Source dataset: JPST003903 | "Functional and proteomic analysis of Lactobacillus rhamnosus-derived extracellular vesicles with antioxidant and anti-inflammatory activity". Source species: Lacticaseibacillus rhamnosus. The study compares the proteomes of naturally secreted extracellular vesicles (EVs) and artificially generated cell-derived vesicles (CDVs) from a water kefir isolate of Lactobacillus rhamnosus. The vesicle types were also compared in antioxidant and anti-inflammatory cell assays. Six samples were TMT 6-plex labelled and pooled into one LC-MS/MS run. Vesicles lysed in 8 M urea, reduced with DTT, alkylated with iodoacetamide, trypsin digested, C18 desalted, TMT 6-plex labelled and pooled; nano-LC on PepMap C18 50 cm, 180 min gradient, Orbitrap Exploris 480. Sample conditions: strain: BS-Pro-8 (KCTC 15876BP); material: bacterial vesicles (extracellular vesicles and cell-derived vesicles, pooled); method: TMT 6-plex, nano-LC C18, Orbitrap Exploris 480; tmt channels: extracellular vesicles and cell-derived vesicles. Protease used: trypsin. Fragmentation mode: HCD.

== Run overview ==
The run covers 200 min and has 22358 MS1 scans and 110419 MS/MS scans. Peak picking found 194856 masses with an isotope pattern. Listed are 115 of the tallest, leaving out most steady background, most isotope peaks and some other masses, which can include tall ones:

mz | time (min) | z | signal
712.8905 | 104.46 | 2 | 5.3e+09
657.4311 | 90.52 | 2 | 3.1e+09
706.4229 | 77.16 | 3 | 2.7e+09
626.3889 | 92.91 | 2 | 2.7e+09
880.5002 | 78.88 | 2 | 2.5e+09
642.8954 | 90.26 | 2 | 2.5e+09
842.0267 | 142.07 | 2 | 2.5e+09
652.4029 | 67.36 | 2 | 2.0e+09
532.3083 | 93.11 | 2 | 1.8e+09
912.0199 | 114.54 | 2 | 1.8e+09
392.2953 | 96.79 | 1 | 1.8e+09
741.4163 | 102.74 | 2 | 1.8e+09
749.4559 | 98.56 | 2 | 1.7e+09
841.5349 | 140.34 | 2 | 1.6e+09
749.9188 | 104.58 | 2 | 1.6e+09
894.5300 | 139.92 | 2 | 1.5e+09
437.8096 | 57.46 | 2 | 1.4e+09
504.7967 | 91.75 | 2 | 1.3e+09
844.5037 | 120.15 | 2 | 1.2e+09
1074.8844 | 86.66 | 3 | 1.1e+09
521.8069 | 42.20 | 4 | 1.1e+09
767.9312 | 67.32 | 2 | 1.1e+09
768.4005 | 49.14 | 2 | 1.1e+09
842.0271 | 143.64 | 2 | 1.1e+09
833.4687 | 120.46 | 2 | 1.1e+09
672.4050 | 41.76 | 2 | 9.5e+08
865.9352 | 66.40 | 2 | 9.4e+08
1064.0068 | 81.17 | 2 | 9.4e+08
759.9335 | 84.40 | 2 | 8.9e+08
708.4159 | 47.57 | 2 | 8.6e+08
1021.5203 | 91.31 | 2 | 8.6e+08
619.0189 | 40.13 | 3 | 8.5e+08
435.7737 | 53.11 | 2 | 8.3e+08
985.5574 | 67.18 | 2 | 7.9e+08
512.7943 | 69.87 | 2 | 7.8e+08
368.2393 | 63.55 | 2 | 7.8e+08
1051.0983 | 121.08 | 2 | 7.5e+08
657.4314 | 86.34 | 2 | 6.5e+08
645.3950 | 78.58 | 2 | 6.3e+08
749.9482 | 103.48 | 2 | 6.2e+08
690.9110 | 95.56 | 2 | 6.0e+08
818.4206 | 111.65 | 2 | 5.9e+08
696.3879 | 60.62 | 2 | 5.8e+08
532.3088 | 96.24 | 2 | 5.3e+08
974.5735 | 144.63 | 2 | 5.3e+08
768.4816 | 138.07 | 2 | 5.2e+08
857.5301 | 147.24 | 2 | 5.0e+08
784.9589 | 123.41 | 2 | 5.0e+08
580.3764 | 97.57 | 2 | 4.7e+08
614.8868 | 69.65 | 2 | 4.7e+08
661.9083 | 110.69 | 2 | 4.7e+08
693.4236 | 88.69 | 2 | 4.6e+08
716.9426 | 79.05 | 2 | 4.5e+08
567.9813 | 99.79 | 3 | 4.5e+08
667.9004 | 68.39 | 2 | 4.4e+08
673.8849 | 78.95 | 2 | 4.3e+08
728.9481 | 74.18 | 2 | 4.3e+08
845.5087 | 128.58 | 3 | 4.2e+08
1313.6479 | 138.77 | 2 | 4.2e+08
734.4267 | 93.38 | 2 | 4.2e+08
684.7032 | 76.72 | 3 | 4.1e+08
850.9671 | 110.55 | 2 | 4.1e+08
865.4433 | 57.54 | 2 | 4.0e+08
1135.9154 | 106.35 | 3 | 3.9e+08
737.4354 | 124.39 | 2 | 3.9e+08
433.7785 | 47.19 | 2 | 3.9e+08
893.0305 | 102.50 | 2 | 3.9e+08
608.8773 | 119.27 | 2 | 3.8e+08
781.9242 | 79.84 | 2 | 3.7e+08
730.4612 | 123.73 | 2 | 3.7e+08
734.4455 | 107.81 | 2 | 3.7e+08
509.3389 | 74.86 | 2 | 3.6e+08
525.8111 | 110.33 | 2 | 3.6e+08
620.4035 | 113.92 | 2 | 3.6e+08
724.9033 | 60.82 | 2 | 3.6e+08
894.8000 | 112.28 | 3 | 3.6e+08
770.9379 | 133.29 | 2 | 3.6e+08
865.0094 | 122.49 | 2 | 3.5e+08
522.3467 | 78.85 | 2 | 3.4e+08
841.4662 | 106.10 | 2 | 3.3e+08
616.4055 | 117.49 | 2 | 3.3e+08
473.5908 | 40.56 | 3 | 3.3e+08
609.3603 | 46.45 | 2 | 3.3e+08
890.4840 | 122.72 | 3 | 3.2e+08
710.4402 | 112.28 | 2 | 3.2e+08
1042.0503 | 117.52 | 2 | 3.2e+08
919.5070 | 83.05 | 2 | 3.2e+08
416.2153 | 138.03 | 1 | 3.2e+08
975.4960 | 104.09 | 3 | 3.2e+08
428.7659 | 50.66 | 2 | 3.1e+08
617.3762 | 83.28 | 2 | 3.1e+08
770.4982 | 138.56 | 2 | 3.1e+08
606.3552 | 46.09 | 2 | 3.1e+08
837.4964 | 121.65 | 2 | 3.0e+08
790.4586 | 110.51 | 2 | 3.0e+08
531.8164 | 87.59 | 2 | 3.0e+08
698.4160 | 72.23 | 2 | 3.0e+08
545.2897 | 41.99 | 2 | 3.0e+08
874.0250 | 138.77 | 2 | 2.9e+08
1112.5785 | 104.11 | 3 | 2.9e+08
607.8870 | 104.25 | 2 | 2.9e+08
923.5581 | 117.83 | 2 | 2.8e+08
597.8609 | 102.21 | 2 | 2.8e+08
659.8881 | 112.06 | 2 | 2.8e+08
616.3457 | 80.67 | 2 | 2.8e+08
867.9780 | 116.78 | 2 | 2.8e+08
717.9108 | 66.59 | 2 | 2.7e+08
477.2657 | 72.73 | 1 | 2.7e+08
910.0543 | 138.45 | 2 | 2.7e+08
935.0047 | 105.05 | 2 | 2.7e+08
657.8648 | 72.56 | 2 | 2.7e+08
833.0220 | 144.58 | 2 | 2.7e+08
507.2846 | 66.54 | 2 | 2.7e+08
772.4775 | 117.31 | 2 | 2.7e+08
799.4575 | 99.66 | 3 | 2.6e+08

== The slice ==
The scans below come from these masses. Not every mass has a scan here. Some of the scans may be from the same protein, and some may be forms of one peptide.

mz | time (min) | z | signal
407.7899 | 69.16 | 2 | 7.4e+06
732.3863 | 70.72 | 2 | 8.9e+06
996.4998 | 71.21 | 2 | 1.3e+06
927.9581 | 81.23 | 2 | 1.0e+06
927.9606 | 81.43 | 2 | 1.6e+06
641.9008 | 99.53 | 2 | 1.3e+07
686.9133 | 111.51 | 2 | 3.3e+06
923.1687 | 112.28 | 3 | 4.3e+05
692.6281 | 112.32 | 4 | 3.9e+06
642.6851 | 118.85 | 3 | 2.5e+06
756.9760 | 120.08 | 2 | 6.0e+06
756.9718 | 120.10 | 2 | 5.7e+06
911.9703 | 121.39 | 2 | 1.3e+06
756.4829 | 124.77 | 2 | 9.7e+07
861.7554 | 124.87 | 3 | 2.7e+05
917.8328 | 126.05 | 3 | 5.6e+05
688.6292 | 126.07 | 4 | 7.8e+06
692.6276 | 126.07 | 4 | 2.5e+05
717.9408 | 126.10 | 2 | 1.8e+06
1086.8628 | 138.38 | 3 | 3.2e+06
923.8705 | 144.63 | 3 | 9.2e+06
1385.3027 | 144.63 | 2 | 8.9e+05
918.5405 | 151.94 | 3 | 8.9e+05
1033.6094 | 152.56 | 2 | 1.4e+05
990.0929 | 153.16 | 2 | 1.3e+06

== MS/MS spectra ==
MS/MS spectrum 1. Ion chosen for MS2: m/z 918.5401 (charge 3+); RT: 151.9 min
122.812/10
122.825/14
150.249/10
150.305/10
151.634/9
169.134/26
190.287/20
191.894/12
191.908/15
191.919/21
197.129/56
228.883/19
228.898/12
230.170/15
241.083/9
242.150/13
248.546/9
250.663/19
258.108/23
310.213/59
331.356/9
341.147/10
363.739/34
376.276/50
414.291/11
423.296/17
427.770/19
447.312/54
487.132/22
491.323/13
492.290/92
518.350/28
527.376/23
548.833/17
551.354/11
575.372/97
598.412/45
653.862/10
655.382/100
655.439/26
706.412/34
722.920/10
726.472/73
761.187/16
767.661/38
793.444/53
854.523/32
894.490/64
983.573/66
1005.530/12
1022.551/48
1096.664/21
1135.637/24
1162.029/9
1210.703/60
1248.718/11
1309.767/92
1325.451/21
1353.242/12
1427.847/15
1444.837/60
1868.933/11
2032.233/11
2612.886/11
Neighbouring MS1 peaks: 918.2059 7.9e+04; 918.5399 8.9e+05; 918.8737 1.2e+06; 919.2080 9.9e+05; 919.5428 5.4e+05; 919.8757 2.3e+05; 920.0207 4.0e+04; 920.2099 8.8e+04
Possible peptides:
1) [+229.1629]-AILAGAQELNVPVIIQTSMGAAK[+229.1629] (0.99)
Matched peaks:
y1	376.276
y2	447.312
y3	518.350
y4	575.372
y5	706.412
y6	793.444
y7	894.490
y8	1022.551
y9	1135.637
y10	1248.718
y12	1444.837
y12(2+)	722.920
b2	414.291
b3	527.376
b4	598.412
b5	655.439
b6	726.472
b7	854.523
b8	983.573
b9	1096.664
b10	1210.703
b11	1309.767
y8-NH3	1005.530
int. VP-CO	169.134
int. VP	197.129
int. IQ	242.150
int. QE	258.108
int. PVI	310.213
int. PVII	423.296
int. PVIIQ	551.354
tag ion	230.170

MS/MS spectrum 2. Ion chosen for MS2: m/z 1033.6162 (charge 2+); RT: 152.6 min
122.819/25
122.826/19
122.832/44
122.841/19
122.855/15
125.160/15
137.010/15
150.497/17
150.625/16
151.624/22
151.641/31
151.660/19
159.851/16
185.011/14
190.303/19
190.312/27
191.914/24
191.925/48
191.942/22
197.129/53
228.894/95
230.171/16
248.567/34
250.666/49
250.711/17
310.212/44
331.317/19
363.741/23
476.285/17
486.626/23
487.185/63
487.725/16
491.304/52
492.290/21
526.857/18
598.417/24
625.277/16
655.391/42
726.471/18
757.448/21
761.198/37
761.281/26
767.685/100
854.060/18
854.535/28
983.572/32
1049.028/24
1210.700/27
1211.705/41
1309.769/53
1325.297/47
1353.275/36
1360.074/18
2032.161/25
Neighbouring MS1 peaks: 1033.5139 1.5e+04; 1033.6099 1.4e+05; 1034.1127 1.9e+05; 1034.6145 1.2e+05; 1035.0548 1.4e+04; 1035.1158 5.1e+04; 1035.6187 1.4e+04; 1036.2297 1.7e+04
Relative to scan 1, the neutral mass is about 687.38 Da lighter. The peaks in common include scan 1's b4, b6, b7, b8, b10 and b11. Moved by the same mass: scan 1's y12 to 757.448 (y7 here).
Possible peptides:
1) [+229.1629]-AILAGAQELNVPVIIQTS (0.70)
Matched peaks:
y7	757.448
b4	598.417
b6	726.471
b7	854.535
b8	983.572
b10	1210.700
b11	1309.769
tag ion	230.171

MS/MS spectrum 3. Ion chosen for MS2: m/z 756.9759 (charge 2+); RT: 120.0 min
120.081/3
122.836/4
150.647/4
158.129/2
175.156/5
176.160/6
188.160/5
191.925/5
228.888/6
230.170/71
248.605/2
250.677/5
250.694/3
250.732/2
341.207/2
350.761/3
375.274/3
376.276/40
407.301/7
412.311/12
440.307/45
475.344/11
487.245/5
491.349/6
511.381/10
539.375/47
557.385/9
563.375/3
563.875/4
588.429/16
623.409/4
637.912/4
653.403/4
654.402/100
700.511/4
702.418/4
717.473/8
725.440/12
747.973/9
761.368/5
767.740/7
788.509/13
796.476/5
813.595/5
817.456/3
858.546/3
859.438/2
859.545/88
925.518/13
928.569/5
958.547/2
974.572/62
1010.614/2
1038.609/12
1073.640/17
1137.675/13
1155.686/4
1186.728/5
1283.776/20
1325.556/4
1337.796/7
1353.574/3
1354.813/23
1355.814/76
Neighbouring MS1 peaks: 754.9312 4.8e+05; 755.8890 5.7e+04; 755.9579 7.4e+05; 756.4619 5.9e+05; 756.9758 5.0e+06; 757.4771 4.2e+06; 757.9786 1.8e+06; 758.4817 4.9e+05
Possible peptides:
1) [+229.1629]-PLVN[+0.9840]AAELVK[+229.1629] (0.99)
Matched peaks:
y1	376.276
y2	475.344
y3	588.429
y4	717.473
y5	788.509
y6	859.545
y7	974.572
y8	1073.640
y9	1186.728
b2	440.307
b3	539.375
b4	654.402
b5	725.440
b6	796.476
b7	925.518
b8	1038.609
b9	1137.675
a2	412.311
a3	511.381
a8	1010.614
precursor-H2O(2+)	747.973
tag ion	230.170

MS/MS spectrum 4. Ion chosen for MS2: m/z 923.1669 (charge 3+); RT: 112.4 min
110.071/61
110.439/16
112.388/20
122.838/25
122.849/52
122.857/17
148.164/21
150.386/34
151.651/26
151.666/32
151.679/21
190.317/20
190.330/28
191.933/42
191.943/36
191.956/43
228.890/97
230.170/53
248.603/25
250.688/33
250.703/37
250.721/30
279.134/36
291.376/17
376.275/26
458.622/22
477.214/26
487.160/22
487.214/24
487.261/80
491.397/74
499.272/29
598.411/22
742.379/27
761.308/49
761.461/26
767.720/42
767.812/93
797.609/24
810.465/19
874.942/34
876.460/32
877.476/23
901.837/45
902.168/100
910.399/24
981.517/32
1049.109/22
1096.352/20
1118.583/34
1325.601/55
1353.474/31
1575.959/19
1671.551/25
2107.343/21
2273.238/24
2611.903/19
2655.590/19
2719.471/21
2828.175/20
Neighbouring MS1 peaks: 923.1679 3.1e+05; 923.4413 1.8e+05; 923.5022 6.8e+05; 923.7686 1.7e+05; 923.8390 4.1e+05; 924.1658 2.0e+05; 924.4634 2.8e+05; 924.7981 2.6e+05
Possible peptides:
1) [+229.1629]-AM[+15.9949]DITVPVVIHLDHGNYEAAK[+229.1629] (0.90)
Matched peaks:
y1	376.275
y5	810.465
y7	981.517
y8	1118.583
y11(2+)	742.379
b6	876.460
b3-CH4SO	499.272
precursor-CH4SO(3+)	901.837
imm. H	110.071
tag ion	230.170
precursor-CH4SO(3+) isotope	902.168

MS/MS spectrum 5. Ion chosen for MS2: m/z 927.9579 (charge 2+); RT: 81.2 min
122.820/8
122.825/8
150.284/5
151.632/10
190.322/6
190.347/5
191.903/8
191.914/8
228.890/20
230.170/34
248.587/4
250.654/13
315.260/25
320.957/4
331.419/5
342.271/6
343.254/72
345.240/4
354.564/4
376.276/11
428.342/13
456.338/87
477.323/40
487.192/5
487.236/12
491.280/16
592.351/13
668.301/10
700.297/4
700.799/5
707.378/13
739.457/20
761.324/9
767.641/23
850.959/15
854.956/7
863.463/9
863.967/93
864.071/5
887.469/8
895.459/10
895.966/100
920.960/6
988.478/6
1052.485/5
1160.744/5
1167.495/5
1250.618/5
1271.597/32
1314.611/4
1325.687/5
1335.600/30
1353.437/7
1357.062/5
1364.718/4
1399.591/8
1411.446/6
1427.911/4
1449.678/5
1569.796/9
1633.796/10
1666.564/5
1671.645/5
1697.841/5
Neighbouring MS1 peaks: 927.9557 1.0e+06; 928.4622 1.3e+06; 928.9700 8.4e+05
Possible peptides:
1) [+229.1629]-IIPADM[+15.9949]M[+15.9949]DDDTK[+229.1629] (0.90)
Matched peaks:
y1	376.276
y2	477.323
y3	592.351
y4	707.378
y10	1399.591
y10(2+)	700.297
b1	343.254
b2	456.338
b5	739.457
y8-CH4SO	1167.495
y10-CH4SO	1335.600
y10-CH4SO(2+)	668.301
b10-CH4SO	1314.611
a1	315.260
a2	428.342
precursor-CH4SO(2+)	895.966
tag ion	230.170
y10(2+) isotope	700.799

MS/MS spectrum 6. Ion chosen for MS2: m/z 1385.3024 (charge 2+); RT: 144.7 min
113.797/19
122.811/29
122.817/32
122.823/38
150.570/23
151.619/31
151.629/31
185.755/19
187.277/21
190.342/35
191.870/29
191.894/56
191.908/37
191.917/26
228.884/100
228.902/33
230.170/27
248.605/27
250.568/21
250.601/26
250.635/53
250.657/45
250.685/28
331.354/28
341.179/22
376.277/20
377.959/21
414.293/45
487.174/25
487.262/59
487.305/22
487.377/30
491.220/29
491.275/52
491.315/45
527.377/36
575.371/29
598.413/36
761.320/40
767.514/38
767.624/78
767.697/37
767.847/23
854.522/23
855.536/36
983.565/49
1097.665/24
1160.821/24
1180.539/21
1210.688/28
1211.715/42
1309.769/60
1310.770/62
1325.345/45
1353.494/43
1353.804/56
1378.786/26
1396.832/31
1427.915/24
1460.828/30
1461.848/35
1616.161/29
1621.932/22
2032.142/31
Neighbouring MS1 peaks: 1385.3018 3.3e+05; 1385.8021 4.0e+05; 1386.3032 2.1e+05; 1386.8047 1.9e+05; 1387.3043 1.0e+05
Compared with scan 1, this peptide measures about 15.99 Da heavier. The peaks in common include that scan's b3, b4, b7, b8, b10, b11, y1 and y4. Moved by the same mass: scan 1's y12 to 1460.828.
Possible peptides:
1) [+229.1629]-AILAGAQELNVPVIIQTSM[+15.9949]GAAK[+229.1629] (0.90)
Matched peaks:
y1	376.277
y4	575.371
y12	1460.828
b2	414.293
b3	527.377
b4	598.413
b7	854.522
b8	983.565
b10	1210.688
b11	1309.769
y12-CH4SO	1396.832
tag ion	230.170
b11 isotope	1310.770

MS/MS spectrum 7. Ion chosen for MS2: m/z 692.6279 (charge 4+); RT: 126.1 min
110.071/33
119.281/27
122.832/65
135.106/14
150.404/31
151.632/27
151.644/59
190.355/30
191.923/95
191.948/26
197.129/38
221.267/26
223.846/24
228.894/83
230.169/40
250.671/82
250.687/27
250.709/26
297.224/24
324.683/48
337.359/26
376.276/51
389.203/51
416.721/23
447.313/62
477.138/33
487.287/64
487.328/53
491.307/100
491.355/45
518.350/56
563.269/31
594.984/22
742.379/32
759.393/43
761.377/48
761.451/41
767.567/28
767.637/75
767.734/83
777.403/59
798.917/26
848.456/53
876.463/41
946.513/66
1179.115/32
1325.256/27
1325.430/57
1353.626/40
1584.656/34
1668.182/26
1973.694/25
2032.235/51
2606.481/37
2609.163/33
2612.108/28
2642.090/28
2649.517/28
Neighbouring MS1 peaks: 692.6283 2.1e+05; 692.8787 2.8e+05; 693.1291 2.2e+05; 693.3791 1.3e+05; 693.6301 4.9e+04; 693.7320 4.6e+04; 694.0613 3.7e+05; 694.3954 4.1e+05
The same neutral mass as scan 4, in a different charge state, but 14 min later. Shared peaks include scan 4's b6, y1 and y11(2+).
Possible peptides:
1) [+229.1629]-AM[+15.9949]DITVPVVIHLDHGNYEAAK[+229.1629] (0.90)
Matched peaks:
y1	376.276
y2	447.313
y3	518.350
y11(2+)	742.379
y12(2+)	798.917
y13(2+)	848.456
y15(2+)	946.513
b3	563.269
b5	777.403
b6	876.463
b5-H2O	759.393
imm. H	110.071
tag ion	230.169

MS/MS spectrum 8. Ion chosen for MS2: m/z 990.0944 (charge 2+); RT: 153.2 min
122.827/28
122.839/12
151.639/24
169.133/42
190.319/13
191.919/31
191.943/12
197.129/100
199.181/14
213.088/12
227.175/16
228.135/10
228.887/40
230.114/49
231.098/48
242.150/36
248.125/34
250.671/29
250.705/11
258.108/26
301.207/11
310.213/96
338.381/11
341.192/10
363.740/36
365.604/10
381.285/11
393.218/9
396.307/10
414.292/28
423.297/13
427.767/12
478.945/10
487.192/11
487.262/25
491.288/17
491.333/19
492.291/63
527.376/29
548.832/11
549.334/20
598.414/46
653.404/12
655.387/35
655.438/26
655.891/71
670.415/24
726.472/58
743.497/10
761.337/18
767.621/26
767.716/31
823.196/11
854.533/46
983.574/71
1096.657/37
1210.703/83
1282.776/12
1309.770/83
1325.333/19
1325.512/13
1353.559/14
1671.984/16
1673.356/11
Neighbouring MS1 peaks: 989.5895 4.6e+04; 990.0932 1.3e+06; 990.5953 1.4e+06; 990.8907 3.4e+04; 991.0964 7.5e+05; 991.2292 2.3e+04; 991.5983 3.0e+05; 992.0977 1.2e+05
Compared with scan 1, this peptide measures about 774.42 Da lighter. Recurring here: scan 1's b4, b5, b6, b7, b8, b9, b10 and b11. Shifted by that mass: that scan's y8 to 248.125 (y2 here), y12 to 670.415 (y6 here).
Possible peptides:
1) [+229.1629]-AILAGAQELNVPVIIQT (0.99)
Matched peaks:
y2	248.125
y6	670.415
b1	301.207
b2	414.292
b3	527.376
b4	598.414
b5	655.438
b6	726.472
b7	854.533
b8	983.574
b9	1096.657
b10	1210.703
b11	1309.770
y2-H2O	230.114
y2-NH3	231.098
int. LAG	242.150
int. PVI	310.213
int. PVII	423.297

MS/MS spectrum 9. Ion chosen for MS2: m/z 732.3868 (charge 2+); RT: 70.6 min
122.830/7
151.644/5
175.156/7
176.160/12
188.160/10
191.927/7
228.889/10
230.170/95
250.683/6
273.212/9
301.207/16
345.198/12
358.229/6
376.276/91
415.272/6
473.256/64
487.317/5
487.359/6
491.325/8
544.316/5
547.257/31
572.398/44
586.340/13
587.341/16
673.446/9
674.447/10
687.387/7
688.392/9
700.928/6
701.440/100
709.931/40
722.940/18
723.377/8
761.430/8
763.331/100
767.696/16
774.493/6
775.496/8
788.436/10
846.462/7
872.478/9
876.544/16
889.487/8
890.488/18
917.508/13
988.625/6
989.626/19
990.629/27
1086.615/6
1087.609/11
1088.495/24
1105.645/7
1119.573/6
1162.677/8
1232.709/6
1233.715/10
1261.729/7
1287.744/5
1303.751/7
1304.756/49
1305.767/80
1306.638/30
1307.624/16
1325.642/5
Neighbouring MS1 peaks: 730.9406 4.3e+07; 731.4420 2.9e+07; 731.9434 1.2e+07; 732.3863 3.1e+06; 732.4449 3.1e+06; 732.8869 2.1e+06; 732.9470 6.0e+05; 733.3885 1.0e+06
Possible peptides:
1) [+229.1629]-DSDTDPLDK[+229.1629] (0.98)
Matched peaks:
y1	376.276
y4	701.440
y6	917.508
y8	1119.573
b1	345.198
b3	547.257
b5	763.331
b8	1088.495
precursor-H2O(2+)	723.377
tag ion	230.170
Likely also present: [+229.1629]-AGDITTTPVK[+229.1629] [z=2] - b2 358.229, b3 473.256, y3 572.398, b4 586.340, y4 673.446, b5 687.387, y5 774.493, b6 788.436, b7 889.487, y7 988.625

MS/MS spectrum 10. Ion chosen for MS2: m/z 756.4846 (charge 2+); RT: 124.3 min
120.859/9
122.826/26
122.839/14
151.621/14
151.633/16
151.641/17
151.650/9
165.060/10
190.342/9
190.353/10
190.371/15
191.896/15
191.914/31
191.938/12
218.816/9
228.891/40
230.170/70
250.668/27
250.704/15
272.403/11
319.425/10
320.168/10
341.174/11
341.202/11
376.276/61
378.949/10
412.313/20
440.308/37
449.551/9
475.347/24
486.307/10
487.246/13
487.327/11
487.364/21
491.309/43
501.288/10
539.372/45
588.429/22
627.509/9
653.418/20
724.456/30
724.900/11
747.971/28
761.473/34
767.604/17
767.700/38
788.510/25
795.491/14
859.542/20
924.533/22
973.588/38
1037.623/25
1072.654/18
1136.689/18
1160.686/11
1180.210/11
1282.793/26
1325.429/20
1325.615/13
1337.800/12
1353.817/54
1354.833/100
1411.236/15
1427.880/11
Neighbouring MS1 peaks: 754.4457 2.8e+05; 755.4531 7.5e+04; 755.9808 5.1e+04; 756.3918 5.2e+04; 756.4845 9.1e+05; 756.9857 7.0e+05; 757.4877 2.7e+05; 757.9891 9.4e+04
Compared with scan 3, the neutral mass is about 0.98 Da lighter. Shared peaks include that scan's b2, b3, y1, y2, y3, y5 and y6. Shifted by that mass: that scan's b4 to 653.418, b5 to 724.456, b6 to 795.491, b7 to 924.533, b8 to 1037.623.
Possible peptides:
1) [+229.1629]-PLVNAAELVK[+229.1629] (0.99)
Matched peaks:
y1	376.276
y2	475.347
y3	588.429
y5	788.510
y6	859.542
y7	973.588
y8	1072.654
b2	440.308
b3	539.372
b4	653.418
b5	724.456
b6	795.491
b7	924.533
b8	1037.623
b9	1136.689
a2	412.313
precursor-NH3(2+)	747.971
tag ion	230.170

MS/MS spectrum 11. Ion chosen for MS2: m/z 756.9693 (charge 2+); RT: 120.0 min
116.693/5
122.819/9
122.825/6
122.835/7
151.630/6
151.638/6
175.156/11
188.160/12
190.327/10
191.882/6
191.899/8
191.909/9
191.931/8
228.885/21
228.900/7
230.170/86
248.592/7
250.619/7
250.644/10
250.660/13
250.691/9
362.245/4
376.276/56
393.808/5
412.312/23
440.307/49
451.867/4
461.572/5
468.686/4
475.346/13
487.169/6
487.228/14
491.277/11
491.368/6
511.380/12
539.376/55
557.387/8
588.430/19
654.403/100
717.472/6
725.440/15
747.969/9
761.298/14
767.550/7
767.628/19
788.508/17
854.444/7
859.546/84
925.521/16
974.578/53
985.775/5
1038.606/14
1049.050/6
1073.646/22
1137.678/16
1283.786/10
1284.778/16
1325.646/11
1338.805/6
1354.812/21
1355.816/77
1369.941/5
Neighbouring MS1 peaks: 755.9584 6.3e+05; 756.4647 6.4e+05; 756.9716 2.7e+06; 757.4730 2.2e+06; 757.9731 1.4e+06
Same precursor as scan 3 and at about the same time. The peaks in common include scan 3's y1, y2, y3, y4, y5, y6, y7 and y8.
Possible peptides:
1) [+229.1629]-PLVN[+0.9840]AAELVK[+229.1629] (0.90)
Matched peaks:
y1	376.276
y2	475.346
y3	588.430
y4	717.472
y5	788.508
y6	859.546
y7	974.578
y8	1073.646
b2	440.307
b3	539.376
b4	654.403
b5	725.440
b7	925.521
b8	1038.606
b9	1137.678
a2	412.312
a3	511.380
precursor-H2O(2+)	747.969
tag ion	230.170

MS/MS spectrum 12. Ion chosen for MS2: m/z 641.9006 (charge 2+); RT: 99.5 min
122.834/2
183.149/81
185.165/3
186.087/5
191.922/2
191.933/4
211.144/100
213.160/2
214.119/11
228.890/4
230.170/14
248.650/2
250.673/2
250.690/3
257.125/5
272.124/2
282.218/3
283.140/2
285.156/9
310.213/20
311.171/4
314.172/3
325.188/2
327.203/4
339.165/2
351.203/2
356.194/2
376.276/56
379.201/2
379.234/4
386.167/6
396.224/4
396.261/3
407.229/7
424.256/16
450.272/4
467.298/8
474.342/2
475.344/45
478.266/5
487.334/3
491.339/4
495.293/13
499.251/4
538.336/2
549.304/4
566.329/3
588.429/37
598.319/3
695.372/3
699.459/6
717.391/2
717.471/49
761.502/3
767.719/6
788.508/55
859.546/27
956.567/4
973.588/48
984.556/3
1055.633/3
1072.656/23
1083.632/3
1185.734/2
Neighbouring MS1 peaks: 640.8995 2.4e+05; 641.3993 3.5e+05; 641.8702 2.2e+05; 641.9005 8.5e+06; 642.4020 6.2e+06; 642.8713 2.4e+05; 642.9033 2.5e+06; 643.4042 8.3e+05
Compared with scan 10, the neutral mass is about 229.17 Da lighter. The peaks in common include scan 10's y1, y2, y3, y5, y6, y7 and y8. Moved by the same mass: that scan's b2 to 211.144, b3 to 310.213, b4 to 424.256, b5 to 495.293, b6 to 566.329.
Possible peptides:
1) PLVNAAELVK[+229.1629] (0.99)
Matched peaks:
y1	376.276
y2	475.344
y3	588.429
y4	717.471
y5	788.508
y6	859.546
y7	973.588
y8	1072.656
y9	1185.734
b2	211.144
b3	310.213
b4	424.256
b5	495.293
b6	566.329
b7	695.372
y4-H2O	699.459
y7-NH3	956.567
y8-NH3	1055.633
b4-NH3	407.229
b5-NH3	478.266
b6-NH3	549.304
a2	183.149
a3	282.218
a4	396.261
a5	467.298
a6	538.336
int. LV-CO	185.165
int. NA	186.087
int. LV	213.160
int. VN	214.119
int. NAA	257.125
int. AAE	272.124
int. VNA	285.156
int. AEL	314.172
int. LVN	327.203
int. VNAA	356.194
int. NAAE	386.167
tag ion	230.170

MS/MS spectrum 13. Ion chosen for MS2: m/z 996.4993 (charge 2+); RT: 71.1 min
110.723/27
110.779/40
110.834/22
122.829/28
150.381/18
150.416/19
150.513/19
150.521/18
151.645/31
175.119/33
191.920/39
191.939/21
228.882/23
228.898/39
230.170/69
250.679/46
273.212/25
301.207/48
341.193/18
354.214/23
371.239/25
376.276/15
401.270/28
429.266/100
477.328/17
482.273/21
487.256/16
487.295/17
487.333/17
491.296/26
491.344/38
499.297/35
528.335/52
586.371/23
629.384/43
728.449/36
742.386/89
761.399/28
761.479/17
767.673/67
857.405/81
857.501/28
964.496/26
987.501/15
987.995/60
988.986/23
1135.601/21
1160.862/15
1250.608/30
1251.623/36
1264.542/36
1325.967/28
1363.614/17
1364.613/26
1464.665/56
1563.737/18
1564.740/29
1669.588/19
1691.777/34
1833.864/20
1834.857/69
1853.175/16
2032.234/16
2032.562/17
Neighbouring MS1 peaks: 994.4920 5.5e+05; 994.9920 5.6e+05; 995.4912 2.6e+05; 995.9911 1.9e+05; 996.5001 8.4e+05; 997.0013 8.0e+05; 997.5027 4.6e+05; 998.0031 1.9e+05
Possible peptides:
1) [+229.1629]-AQVTVEYDDNEQPVR (0.99)
Matched peaks:
y1	175.119
y3	371.239
y4	499.297
y6	742.386
y7	857.405
y10	1264.542
y11	1363.614
y12	1464.665
y13	1563.737
y14	1691.777
b1	301.207
b2	429.266
b3	528.335
b4	629.384
b5	728.449
b6	857.501
b8	1135.601
b9	1250.608
y3-NH3	354.214
y4-NH3	482.273
a1	273.212
a2	401.270
precursor-H2O(2+)	987.501
precursor-NH3(2+)	987.995
tag ion	230.170
y11 isotope	1364.613
y13 isotope	1564.740

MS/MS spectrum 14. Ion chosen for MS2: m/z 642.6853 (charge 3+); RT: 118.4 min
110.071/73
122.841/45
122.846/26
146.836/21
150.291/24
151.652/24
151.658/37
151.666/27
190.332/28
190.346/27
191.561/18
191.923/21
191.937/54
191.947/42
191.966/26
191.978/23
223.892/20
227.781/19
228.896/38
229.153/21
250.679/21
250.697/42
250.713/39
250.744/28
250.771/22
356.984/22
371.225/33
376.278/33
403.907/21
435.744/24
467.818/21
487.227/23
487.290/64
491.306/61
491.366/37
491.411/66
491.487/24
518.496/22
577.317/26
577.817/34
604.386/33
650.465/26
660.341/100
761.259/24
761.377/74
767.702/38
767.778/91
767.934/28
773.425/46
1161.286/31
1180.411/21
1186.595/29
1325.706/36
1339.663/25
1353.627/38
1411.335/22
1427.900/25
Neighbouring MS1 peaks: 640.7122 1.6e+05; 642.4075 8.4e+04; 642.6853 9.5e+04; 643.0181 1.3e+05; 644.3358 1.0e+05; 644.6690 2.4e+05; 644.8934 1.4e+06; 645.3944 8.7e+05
Possible peptides:
1) [+229.1629]-TDVDLPWEHLDK[+229.1629] (0.99)
Matched peaks:
y1	376.278
y2	491.306
y3	604.386
y4(2+)	371.225
y5(2+)	435.744
y7(2+)	577.317
b4	660.341
b5	773.425
imm. H	110.071
y7(2+) isotope	577.817

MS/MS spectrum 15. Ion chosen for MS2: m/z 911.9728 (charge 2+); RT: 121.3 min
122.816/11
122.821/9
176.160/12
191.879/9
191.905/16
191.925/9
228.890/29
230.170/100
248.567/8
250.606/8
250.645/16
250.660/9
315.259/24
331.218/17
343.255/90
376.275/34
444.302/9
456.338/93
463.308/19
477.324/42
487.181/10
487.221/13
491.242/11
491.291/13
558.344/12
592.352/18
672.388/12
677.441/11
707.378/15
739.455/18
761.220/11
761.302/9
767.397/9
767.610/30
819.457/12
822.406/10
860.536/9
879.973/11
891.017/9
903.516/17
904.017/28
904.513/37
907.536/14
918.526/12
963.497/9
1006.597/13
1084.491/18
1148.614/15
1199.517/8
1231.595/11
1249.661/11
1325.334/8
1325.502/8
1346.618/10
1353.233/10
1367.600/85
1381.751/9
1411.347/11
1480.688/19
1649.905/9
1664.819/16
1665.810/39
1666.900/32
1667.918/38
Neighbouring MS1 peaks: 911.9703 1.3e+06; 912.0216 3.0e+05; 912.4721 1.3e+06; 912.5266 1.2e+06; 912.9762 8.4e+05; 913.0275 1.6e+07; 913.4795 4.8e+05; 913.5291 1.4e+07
Against scan 5, the neutral mass is about 31.97 Da lighter. Shared peaks include that scan's b1, b2, b5, y1, y2, y3 and y4. Moved by the same mass: scan 5's y10 to 1367.600.
Possible peptides:
1) [+229.1629]-IIPADMMDDDTK[+229.1629] (0.99)
Matched peaks:
y1	376.275
y2	477.324
y3	592.352
y4	707.378
y5	822.406
y7	1084.491
y8	1199.517
y10	1367.600
y11	1480.688
b1	343.255
b2	456.338
b5	739.455
b9	1231.595
b10	1346.618
a1	315.259
tag ion	230.170

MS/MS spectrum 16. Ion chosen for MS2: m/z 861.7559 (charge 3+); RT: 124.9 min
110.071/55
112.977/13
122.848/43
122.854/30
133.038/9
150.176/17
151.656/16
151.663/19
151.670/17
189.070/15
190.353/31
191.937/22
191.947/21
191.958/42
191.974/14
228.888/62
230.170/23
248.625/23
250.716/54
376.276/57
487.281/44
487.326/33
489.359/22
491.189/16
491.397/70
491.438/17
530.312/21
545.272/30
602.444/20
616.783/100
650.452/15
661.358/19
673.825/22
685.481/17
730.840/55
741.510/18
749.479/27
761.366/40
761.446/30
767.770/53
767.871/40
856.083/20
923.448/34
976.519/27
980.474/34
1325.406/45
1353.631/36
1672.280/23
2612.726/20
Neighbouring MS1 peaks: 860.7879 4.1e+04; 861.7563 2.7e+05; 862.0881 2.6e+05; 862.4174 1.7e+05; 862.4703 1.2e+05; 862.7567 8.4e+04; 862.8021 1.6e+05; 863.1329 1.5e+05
Possible peptides:
1) [+229.1629]-NSVMFDGHDLDFEDNLEK[+229.1629] (0.90)
Matched peaks:
y1	376.276
y6	976.519
b3	530.312
b4	661.358
b6	923.448
b7	980.474
b9(2+)	616.783
b11(2+)	730.840
precursor-NH3(3+)	856.083
imm. H	110.071
tag ion	230.170

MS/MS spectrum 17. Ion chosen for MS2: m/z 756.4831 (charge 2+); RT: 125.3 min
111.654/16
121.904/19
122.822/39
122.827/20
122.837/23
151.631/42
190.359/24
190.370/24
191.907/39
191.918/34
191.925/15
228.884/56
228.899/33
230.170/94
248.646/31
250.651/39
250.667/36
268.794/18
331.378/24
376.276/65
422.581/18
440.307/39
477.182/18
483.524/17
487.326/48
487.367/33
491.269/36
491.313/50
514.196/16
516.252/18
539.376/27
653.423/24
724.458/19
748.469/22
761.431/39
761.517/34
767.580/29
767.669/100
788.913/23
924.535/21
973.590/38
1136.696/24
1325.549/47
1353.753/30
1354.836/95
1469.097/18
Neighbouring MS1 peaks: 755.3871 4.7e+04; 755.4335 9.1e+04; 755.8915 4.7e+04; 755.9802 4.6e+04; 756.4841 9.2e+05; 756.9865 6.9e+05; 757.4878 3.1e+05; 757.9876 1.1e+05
Same precursor as scan 10. Recurring here: that scan's b2, b3, b4, b5, b7, b9, y1 and y7.
Possible peptides:
1) [+229.1629]-PLVNAAELVK[+229.1629] (0.99)
Matched peaks:
y1	376.276
y7	973.590
b2	440.307
b3	539.376
b4	653.423
b5	724.458
b7	924.535
b9	1136.696
tag ion	230.170

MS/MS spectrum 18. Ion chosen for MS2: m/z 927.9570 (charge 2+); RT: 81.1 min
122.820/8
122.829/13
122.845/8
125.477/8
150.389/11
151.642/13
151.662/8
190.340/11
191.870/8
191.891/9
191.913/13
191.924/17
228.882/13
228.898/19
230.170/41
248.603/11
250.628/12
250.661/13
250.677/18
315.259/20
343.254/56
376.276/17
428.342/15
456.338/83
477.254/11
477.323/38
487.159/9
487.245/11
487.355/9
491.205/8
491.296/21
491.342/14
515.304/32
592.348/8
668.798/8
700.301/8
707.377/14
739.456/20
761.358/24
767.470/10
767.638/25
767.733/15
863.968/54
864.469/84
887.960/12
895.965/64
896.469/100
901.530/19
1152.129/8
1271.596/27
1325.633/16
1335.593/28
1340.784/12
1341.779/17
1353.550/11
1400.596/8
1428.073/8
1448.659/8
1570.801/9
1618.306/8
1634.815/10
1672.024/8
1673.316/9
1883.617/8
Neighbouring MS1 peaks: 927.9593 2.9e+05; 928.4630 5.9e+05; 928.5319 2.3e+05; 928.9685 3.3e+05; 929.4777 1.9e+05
Same precursor as scan 5 and at about the same time. The peaks in common include scan 5's b1, b2, b5, y1, y2, y3, y4 and y10(2+).
Possible peptides:
1) [+229.1629]-IIPADM[+15.9949]M[+15.9949]DDDTK[+229.1629] (0.90)
Matched peaks:
y1	376.276
y2	477.323
y3	592.348
y4	707.377
y10(2+)	700.301
b1	343.254
b2	456.338
b5	739.456
y10-CH4SO	1335.593
a1	315.259
a2	428.342
precursor-CH4SO(2+)	895.965
tag ion	230.170
precursor-CH4SO(2+) isotope	896.469

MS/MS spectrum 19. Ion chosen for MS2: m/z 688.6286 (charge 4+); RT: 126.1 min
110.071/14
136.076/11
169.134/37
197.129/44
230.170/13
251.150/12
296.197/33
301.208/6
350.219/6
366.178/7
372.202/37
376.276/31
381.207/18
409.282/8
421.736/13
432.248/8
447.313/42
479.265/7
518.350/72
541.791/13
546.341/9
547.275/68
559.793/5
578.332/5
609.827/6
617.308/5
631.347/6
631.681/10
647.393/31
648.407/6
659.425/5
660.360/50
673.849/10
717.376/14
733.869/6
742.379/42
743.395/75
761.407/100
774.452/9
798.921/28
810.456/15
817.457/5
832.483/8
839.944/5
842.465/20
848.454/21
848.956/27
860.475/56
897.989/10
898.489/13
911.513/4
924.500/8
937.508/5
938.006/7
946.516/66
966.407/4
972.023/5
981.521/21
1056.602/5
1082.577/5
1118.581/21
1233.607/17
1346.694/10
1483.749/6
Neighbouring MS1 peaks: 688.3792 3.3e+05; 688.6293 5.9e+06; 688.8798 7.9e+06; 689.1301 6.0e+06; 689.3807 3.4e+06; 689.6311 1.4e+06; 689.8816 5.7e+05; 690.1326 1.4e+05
Relative to scan 4, the neutral mass is about 15.99 Da lighter. The peaks in common include scan 4's y1, y5, y7, y8 and y11(2+). Moved by the same mass: that scan's b6 to 860.475.
Possible peptides:
1) [+229.1629]-AMDITVPVVIHLDHGNYEAAK[+229.1629] (0.99)
Matched peaks:
y1	376.276
y2	447.313
y3	518.350
y4	647.393
y5	810.456
y6	924.500
y7	981.521
y8	1118.581
y8(2+)	559.793
y9	1233.607
y9(2+)	617.308
y10	1346.694
y10(2+)	673.849
y11	1483.749
y11(2+)	742.379
y12(2+)	798.921
y13(2+)	848.454
y14(2+)	897.989
y15(2+)	946.516
y15(3+)	631.347
b1	301.208
b2	432.248
b3	547.275
b4	660.360
b5	761.407
b6	860.475
b8	1056.602
b13(2+)	817.457
y11-NH3(2+)	733.869
y13-NH3(2+)	839.944
y15-H2O(2+)	937.508
y15-NH3(2+)	938.006
b5-H2O	743.395
b6-H2O	842.465
a6	832.483
int. VP-CO	169.134
int. VP	197.129
int. IH	251.150
int. VPV	296.197
int. VIH	350.219
int. HLD	366.178
int. PVVI	409.282
int. IHLD	479.265
int. PVVIH	546.341
int. PVVIHL	659.425
imm. H	110.071
imm. Y	136.076
tag ion	230.170
y15(3+) isotope	631.681
y13(2+) isotope	848.956
y14(2+) isotope	898.489

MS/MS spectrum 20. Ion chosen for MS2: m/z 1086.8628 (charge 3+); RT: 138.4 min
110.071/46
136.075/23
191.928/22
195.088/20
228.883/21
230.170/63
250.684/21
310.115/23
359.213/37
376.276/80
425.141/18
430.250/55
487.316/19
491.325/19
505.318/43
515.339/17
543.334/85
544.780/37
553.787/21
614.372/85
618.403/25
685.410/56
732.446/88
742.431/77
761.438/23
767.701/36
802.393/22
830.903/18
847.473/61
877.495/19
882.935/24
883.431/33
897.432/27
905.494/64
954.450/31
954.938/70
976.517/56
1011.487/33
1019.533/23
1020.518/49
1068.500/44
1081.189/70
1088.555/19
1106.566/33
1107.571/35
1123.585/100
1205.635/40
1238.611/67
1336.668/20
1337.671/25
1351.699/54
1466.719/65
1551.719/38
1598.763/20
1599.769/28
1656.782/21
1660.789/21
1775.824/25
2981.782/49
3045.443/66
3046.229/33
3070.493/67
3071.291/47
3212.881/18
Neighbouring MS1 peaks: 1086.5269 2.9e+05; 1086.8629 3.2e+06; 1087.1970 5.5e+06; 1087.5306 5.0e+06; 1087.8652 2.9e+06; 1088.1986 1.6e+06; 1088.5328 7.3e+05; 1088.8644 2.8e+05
Relative to scan 16, the neutral mass is about 675.32 Da heavier. The peaks in common include scan 16's y1 and y6. Shifted by that mass, divided by the ion's charge: scan 16's b3 to 1205.635 (b10 here), b4 to 1336.668 (b11 here), b6 to 1598.763 (b13 here), b9(2+) to 954.450 (b16(2+) here), b11(2+) to 1068.500 (b18(2+) here).
Possible peptides:
1) [+229.1629]-EAIAAGYNSVMFDGHDLDFEDNLEK[+229.1629] (0.99)
Matched peaks:
y1	376.276
y2	505.318
y3	618.403
y4	732.446
y5	847.473
y6	976.517
y7	1123.585
y8	1238.611
y9	1351.699
y10	1466.719
y11(2+)	802.393
y12	1660.789
y12(2+)	830.903
y13	1775.824
b1	359.213
b2	430.250
b3	543.334
b4	614.372
b5	685.410
b6	742.431
b7	905.494
b8	1019.533
b9	1106.566
b10	1205.635
b11	1336.668
b13	1598.763
b16(2+)	954.450
b18(2+)	1068.500
y7-NH3(2+)	553.787
b9-H2O	1088.555
a3	515.339
a7	877.495
precursor-NH3(3+)	1081.189
int. GH	195.088
int. DGH	310.115
int. DGHD	425.141
imm. H	110.071
imm. Y	136.075
tag ion	230.170
b9 isotope	1107.571
b11 isotope	1337.671
b13 isotope	1599.769

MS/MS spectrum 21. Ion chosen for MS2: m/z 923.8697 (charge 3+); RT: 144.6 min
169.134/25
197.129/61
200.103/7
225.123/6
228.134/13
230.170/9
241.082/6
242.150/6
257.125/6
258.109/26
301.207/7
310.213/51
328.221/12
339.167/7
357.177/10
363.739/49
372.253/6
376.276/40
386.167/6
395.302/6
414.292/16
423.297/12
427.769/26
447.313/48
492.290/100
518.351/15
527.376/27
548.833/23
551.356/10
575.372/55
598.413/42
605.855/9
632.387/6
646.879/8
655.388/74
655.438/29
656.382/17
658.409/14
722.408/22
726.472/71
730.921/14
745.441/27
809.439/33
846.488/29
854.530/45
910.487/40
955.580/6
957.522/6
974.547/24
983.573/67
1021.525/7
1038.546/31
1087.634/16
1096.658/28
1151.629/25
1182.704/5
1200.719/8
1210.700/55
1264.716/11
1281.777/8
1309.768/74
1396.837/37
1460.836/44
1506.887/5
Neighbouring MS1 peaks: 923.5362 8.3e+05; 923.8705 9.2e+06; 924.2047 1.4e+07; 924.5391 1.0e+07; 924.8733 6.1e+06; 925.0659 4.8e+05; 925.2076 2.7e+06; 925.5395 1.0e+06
Same neutral mass as scan 6, in a different charge state and at about the same time. Shared peaks include that scan's b4, b7, b8, b10, b11, y1, y4 and y12.
Possible peptides:
1) [+229.1629]-AILAGAQELNVPVIIQTSM[+15.9949]GAAK[+229.1629] (0.99)
Matched peaks:
y1	376.276
y2	447.313
y3	518.351
y4	575.372
y5	722.408
y6	809.439
y7	910.487
y8	1038.546
y9	1151.629
y10	1264.716
y12	1460.836
y12(2+)	730.921
b1	301.207
b2	414.292
b3	527.376
b4	598.413
b5	655.438
b6	726.472
b7	854.530
b8	983.573
b9	1096.658
b10	1210.700
b11	1309.768
y5-CH4SO	658.409
y6-CH4SO	745.441
y7-CH4SO	846.488
y8-CH4SO	974.547
y8-NH3	1021.525
y9-CH4SO	1087.634
y10-CH4SO	1200.719
y12-CH4SO	1396.837
a8	955.580
a10	1182.704
a11	1281.777
int. VP-CO	169.134
int. VP	197.129
int. AQ	200.103
int. LN	228.134
int. IQ	242.150
int. GAQ	257.125
int. QE	258.109
int. PVI	310.213
int. ELN-H2O	339.167
int. ELN	357.177
int. GAQE	386.167
int. PVII	423.297
int. PVIIQ	551.356
tag ion	230.170

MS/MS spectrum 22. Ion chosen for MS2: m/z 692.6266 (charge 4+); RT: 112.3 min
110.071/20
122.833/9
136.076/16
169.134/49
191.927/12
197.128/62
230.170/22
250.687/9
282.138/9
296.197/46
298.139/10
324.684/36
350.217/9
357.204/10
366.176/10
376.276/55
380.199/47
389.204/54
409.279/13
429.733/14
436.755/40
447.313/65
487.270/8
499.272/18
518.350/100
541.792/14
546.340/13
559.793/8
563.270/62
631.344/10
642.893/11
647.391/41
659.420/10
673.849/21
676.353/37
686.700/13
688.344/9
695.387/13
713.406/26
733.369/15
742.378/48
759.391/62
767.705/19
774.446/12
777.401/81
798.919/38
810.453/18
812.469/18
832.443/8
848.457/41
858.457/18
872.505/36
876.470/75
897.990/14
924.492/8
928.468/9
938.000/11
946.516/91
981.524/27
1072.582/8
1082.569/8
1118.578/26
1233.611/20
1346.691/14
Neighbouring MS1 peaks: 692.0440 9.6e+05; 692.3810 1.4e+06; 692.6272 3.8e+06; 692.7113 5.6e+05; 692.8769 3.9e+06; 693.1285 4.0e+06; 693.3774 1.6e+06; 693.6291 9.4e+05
The same neutral mass as scan 4, at another charge and at about the same time. Shared peaks include that scan's b6, y1, y5, y7, y8 and y11(2+).
Possible peptides:
1) [+229.1629]-AM[+15.9949]DITVPVVIHLDHGNYEAAK[+229.1629] (0.99)
Matched peaks:
y1	376.276
y2	447.313
y3	518.350
y4	647.391
y5	810.453
y6	924.492
y7	981.524
y8	1118.578
y8(2+)	559.793
y9	1233.611
y10	1346.691
y10(2+)	673.849
y11(2+)	742.378
y12(2+)	798.919
y13(2+)	848.457
y14(2+)	897.990
y15(2+)	946.516
y15(3+)	631.344
b3	563.270
b4	676.353
b5	777.401
b6	876.470
b8	1072.582
y11-H2O(2+)	733.369
y15-NH3(2+)	938.000
b3-CH4SO	499.272
b5-CH4SO	713.406
b5-H2O	759.391
b6-CH4SO	812.469
b6-H2O	858.457
int. VP-CO	169.134
int. VP	197.128
int. VPV	296.197
int. VIH	350.217
int. HLD	366.176
int. PVVI	409.279
int. PVVIH	546.340
int. PVVIHL	659.420
imm. H	110.071
imm. Y	136.076
tag ion	230.170

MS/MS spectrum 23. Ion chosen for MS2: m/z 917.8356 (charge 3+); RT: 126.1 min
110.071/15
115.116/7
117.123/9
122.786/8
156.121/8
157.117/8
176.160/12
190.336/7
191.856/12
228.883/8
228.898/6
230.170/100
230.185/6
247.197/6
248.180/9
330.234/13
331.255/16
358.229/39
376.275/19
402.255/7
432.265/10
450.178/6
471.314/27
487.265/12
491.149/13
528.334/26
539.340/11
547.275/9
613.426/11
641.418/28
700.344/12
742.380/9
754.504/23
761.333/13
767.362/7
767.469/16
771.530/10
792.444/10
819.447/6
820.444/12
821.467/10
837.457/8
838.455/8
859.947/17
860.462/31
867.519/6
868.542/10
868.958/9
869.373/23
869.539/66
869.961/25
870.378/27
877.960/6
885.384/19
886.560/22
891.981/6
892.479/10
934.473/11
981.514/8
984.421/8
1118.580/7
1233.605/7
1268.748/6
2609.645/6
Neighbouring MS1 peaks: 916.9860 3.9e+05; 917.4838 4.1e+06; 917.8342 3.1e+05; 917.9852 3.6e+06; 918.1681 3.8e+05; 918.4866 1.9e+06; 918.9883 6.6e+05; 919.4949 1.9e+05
The same neutral mass as scan 19, at another charge and at about the same time. Recurring here: that scan's b3, y1, y7, y8, y9 and y11(2+).
Possible peptides:
1) [+229.1629]-AMDITVPVVIHLDHGNYEAAK[+229.1629] (0.90)
Matched peaks:
y1	376.275
y7	981.514
y8	1118.580
y9	1233.605
y11(2+)	742.380
b3	547.275
b10	1268.748
y5-H2O	792.444
imm. H	110.071
tag ion	230.170

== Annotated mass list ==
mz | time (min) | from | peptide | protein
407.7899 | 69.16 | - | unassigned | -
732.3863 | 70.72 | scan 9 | [+229.1629]-DSDTDPLDK[+229.1629] | metK
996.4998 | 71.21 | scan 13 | [+229.1629]-AQVTVEYDDNEQPVR | metK
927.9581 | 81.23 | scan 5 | [+229.1629]-IIPADM[+15.9949]M[+15.9949]DDDTK[+229.1629] | metK
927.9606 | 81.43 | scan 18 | [+229.1629]-IIPADM[+15.9949]M[+15.9949]DDDTK[+229.1629] | metK
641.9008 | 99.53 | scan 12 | PLVNAAELVK[+229.1629] | fba
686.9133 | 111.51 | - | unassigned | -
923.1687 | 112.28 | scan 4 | [+229.1629]-AM[+15.9949]DITVPVVIHLDHGNYEAAK[+229.1629] | fba
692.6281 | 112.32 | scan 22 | [+229.1629]-AM[+15.9949]DITVPVVIHLDHGNYEAAK[+229.1629] | fba
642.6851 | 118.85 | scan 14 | [+229.1629]-TDVDLPWEHLDK[+229.1629] | metK
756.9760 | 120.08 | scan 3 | [+229.1629]-PLVN[+0.9840]AAELVK[+229.1629] | fba
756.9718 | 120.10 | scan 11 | [+229.1629]-PLVN[+0.9840]AAELVK[+229.1629] | fba
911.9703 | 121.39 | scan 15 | [+229.1629]-IIPADMMDDDTK[+229.1629] | metK
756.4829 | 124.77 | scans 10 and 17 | [+229.1629]-PLVNAAELVK[+229.1629] | fba
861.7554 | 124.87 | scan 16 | [+229.1629]-NSVMFDGHDLDFEDNLEK[+229.1629] | fba
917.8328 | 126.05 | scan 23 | [+229.1629]-AMDITVPVVIHLDHGNYEAAK[+229.1629] | fba
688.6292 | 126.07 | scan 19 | [+229.1629]-AMDITVPVVIHLDHGNYEAAK[+229.1629] | fba
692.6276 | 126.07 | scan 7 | [+229.1629]-AM[+15.9949]DITVPVVIHLDHGNYEAAK[+229.1629] | fba
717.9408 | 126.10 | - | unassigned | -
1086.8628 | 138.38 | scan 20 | [+229.1629]-EAIAAGYNSVMFDGHDLDFEDNLEK[+229.1629] | fba
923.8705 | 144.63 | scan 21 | [+229.1629]-AILAGAQELNVPVIIQTSM[+15.9949]GAAK[+229.1629] | fba
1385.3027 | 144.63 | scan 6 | [+229.1629]-AILAGAQELNVPVIIQTSM[+15.9949]GAAK[+229.1629] | fba
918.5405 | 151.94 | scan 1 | [+229.1629]-AILAGAQELNVPVIIQTSMGAAK[+229.1629] | fba
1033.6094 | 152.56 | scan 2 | [+229.1629]-AILAGAQELNVPVIIQTS (uncertain) | fba, if the peptide is right
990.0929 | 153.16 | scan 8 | [+229.1629]-AILAGAQELNVPVIIQT | fba

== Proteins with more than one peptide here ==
- Scans 1, 3, 4, 6, 7, 8, 10, 11, 12, 16, 17, 19, 20, 21, 22 and 23: 6 peptides of Class II fructose-1,6-bisphosphate aldolase (fba, A0A0D6UFA6). These scans cover residues 2-11, 33-55 and 73-118 of its 293 residues. Scan 2 may belong here too.
- Scans 5, 9, 13, 14, 15 and 18: 4 peptides of S-adenosylmethionine synthase (metK, A0A0E3CQR5). These scans cover residues 115-123, 176-190, 221-232 and 374-385 of its 394 residues.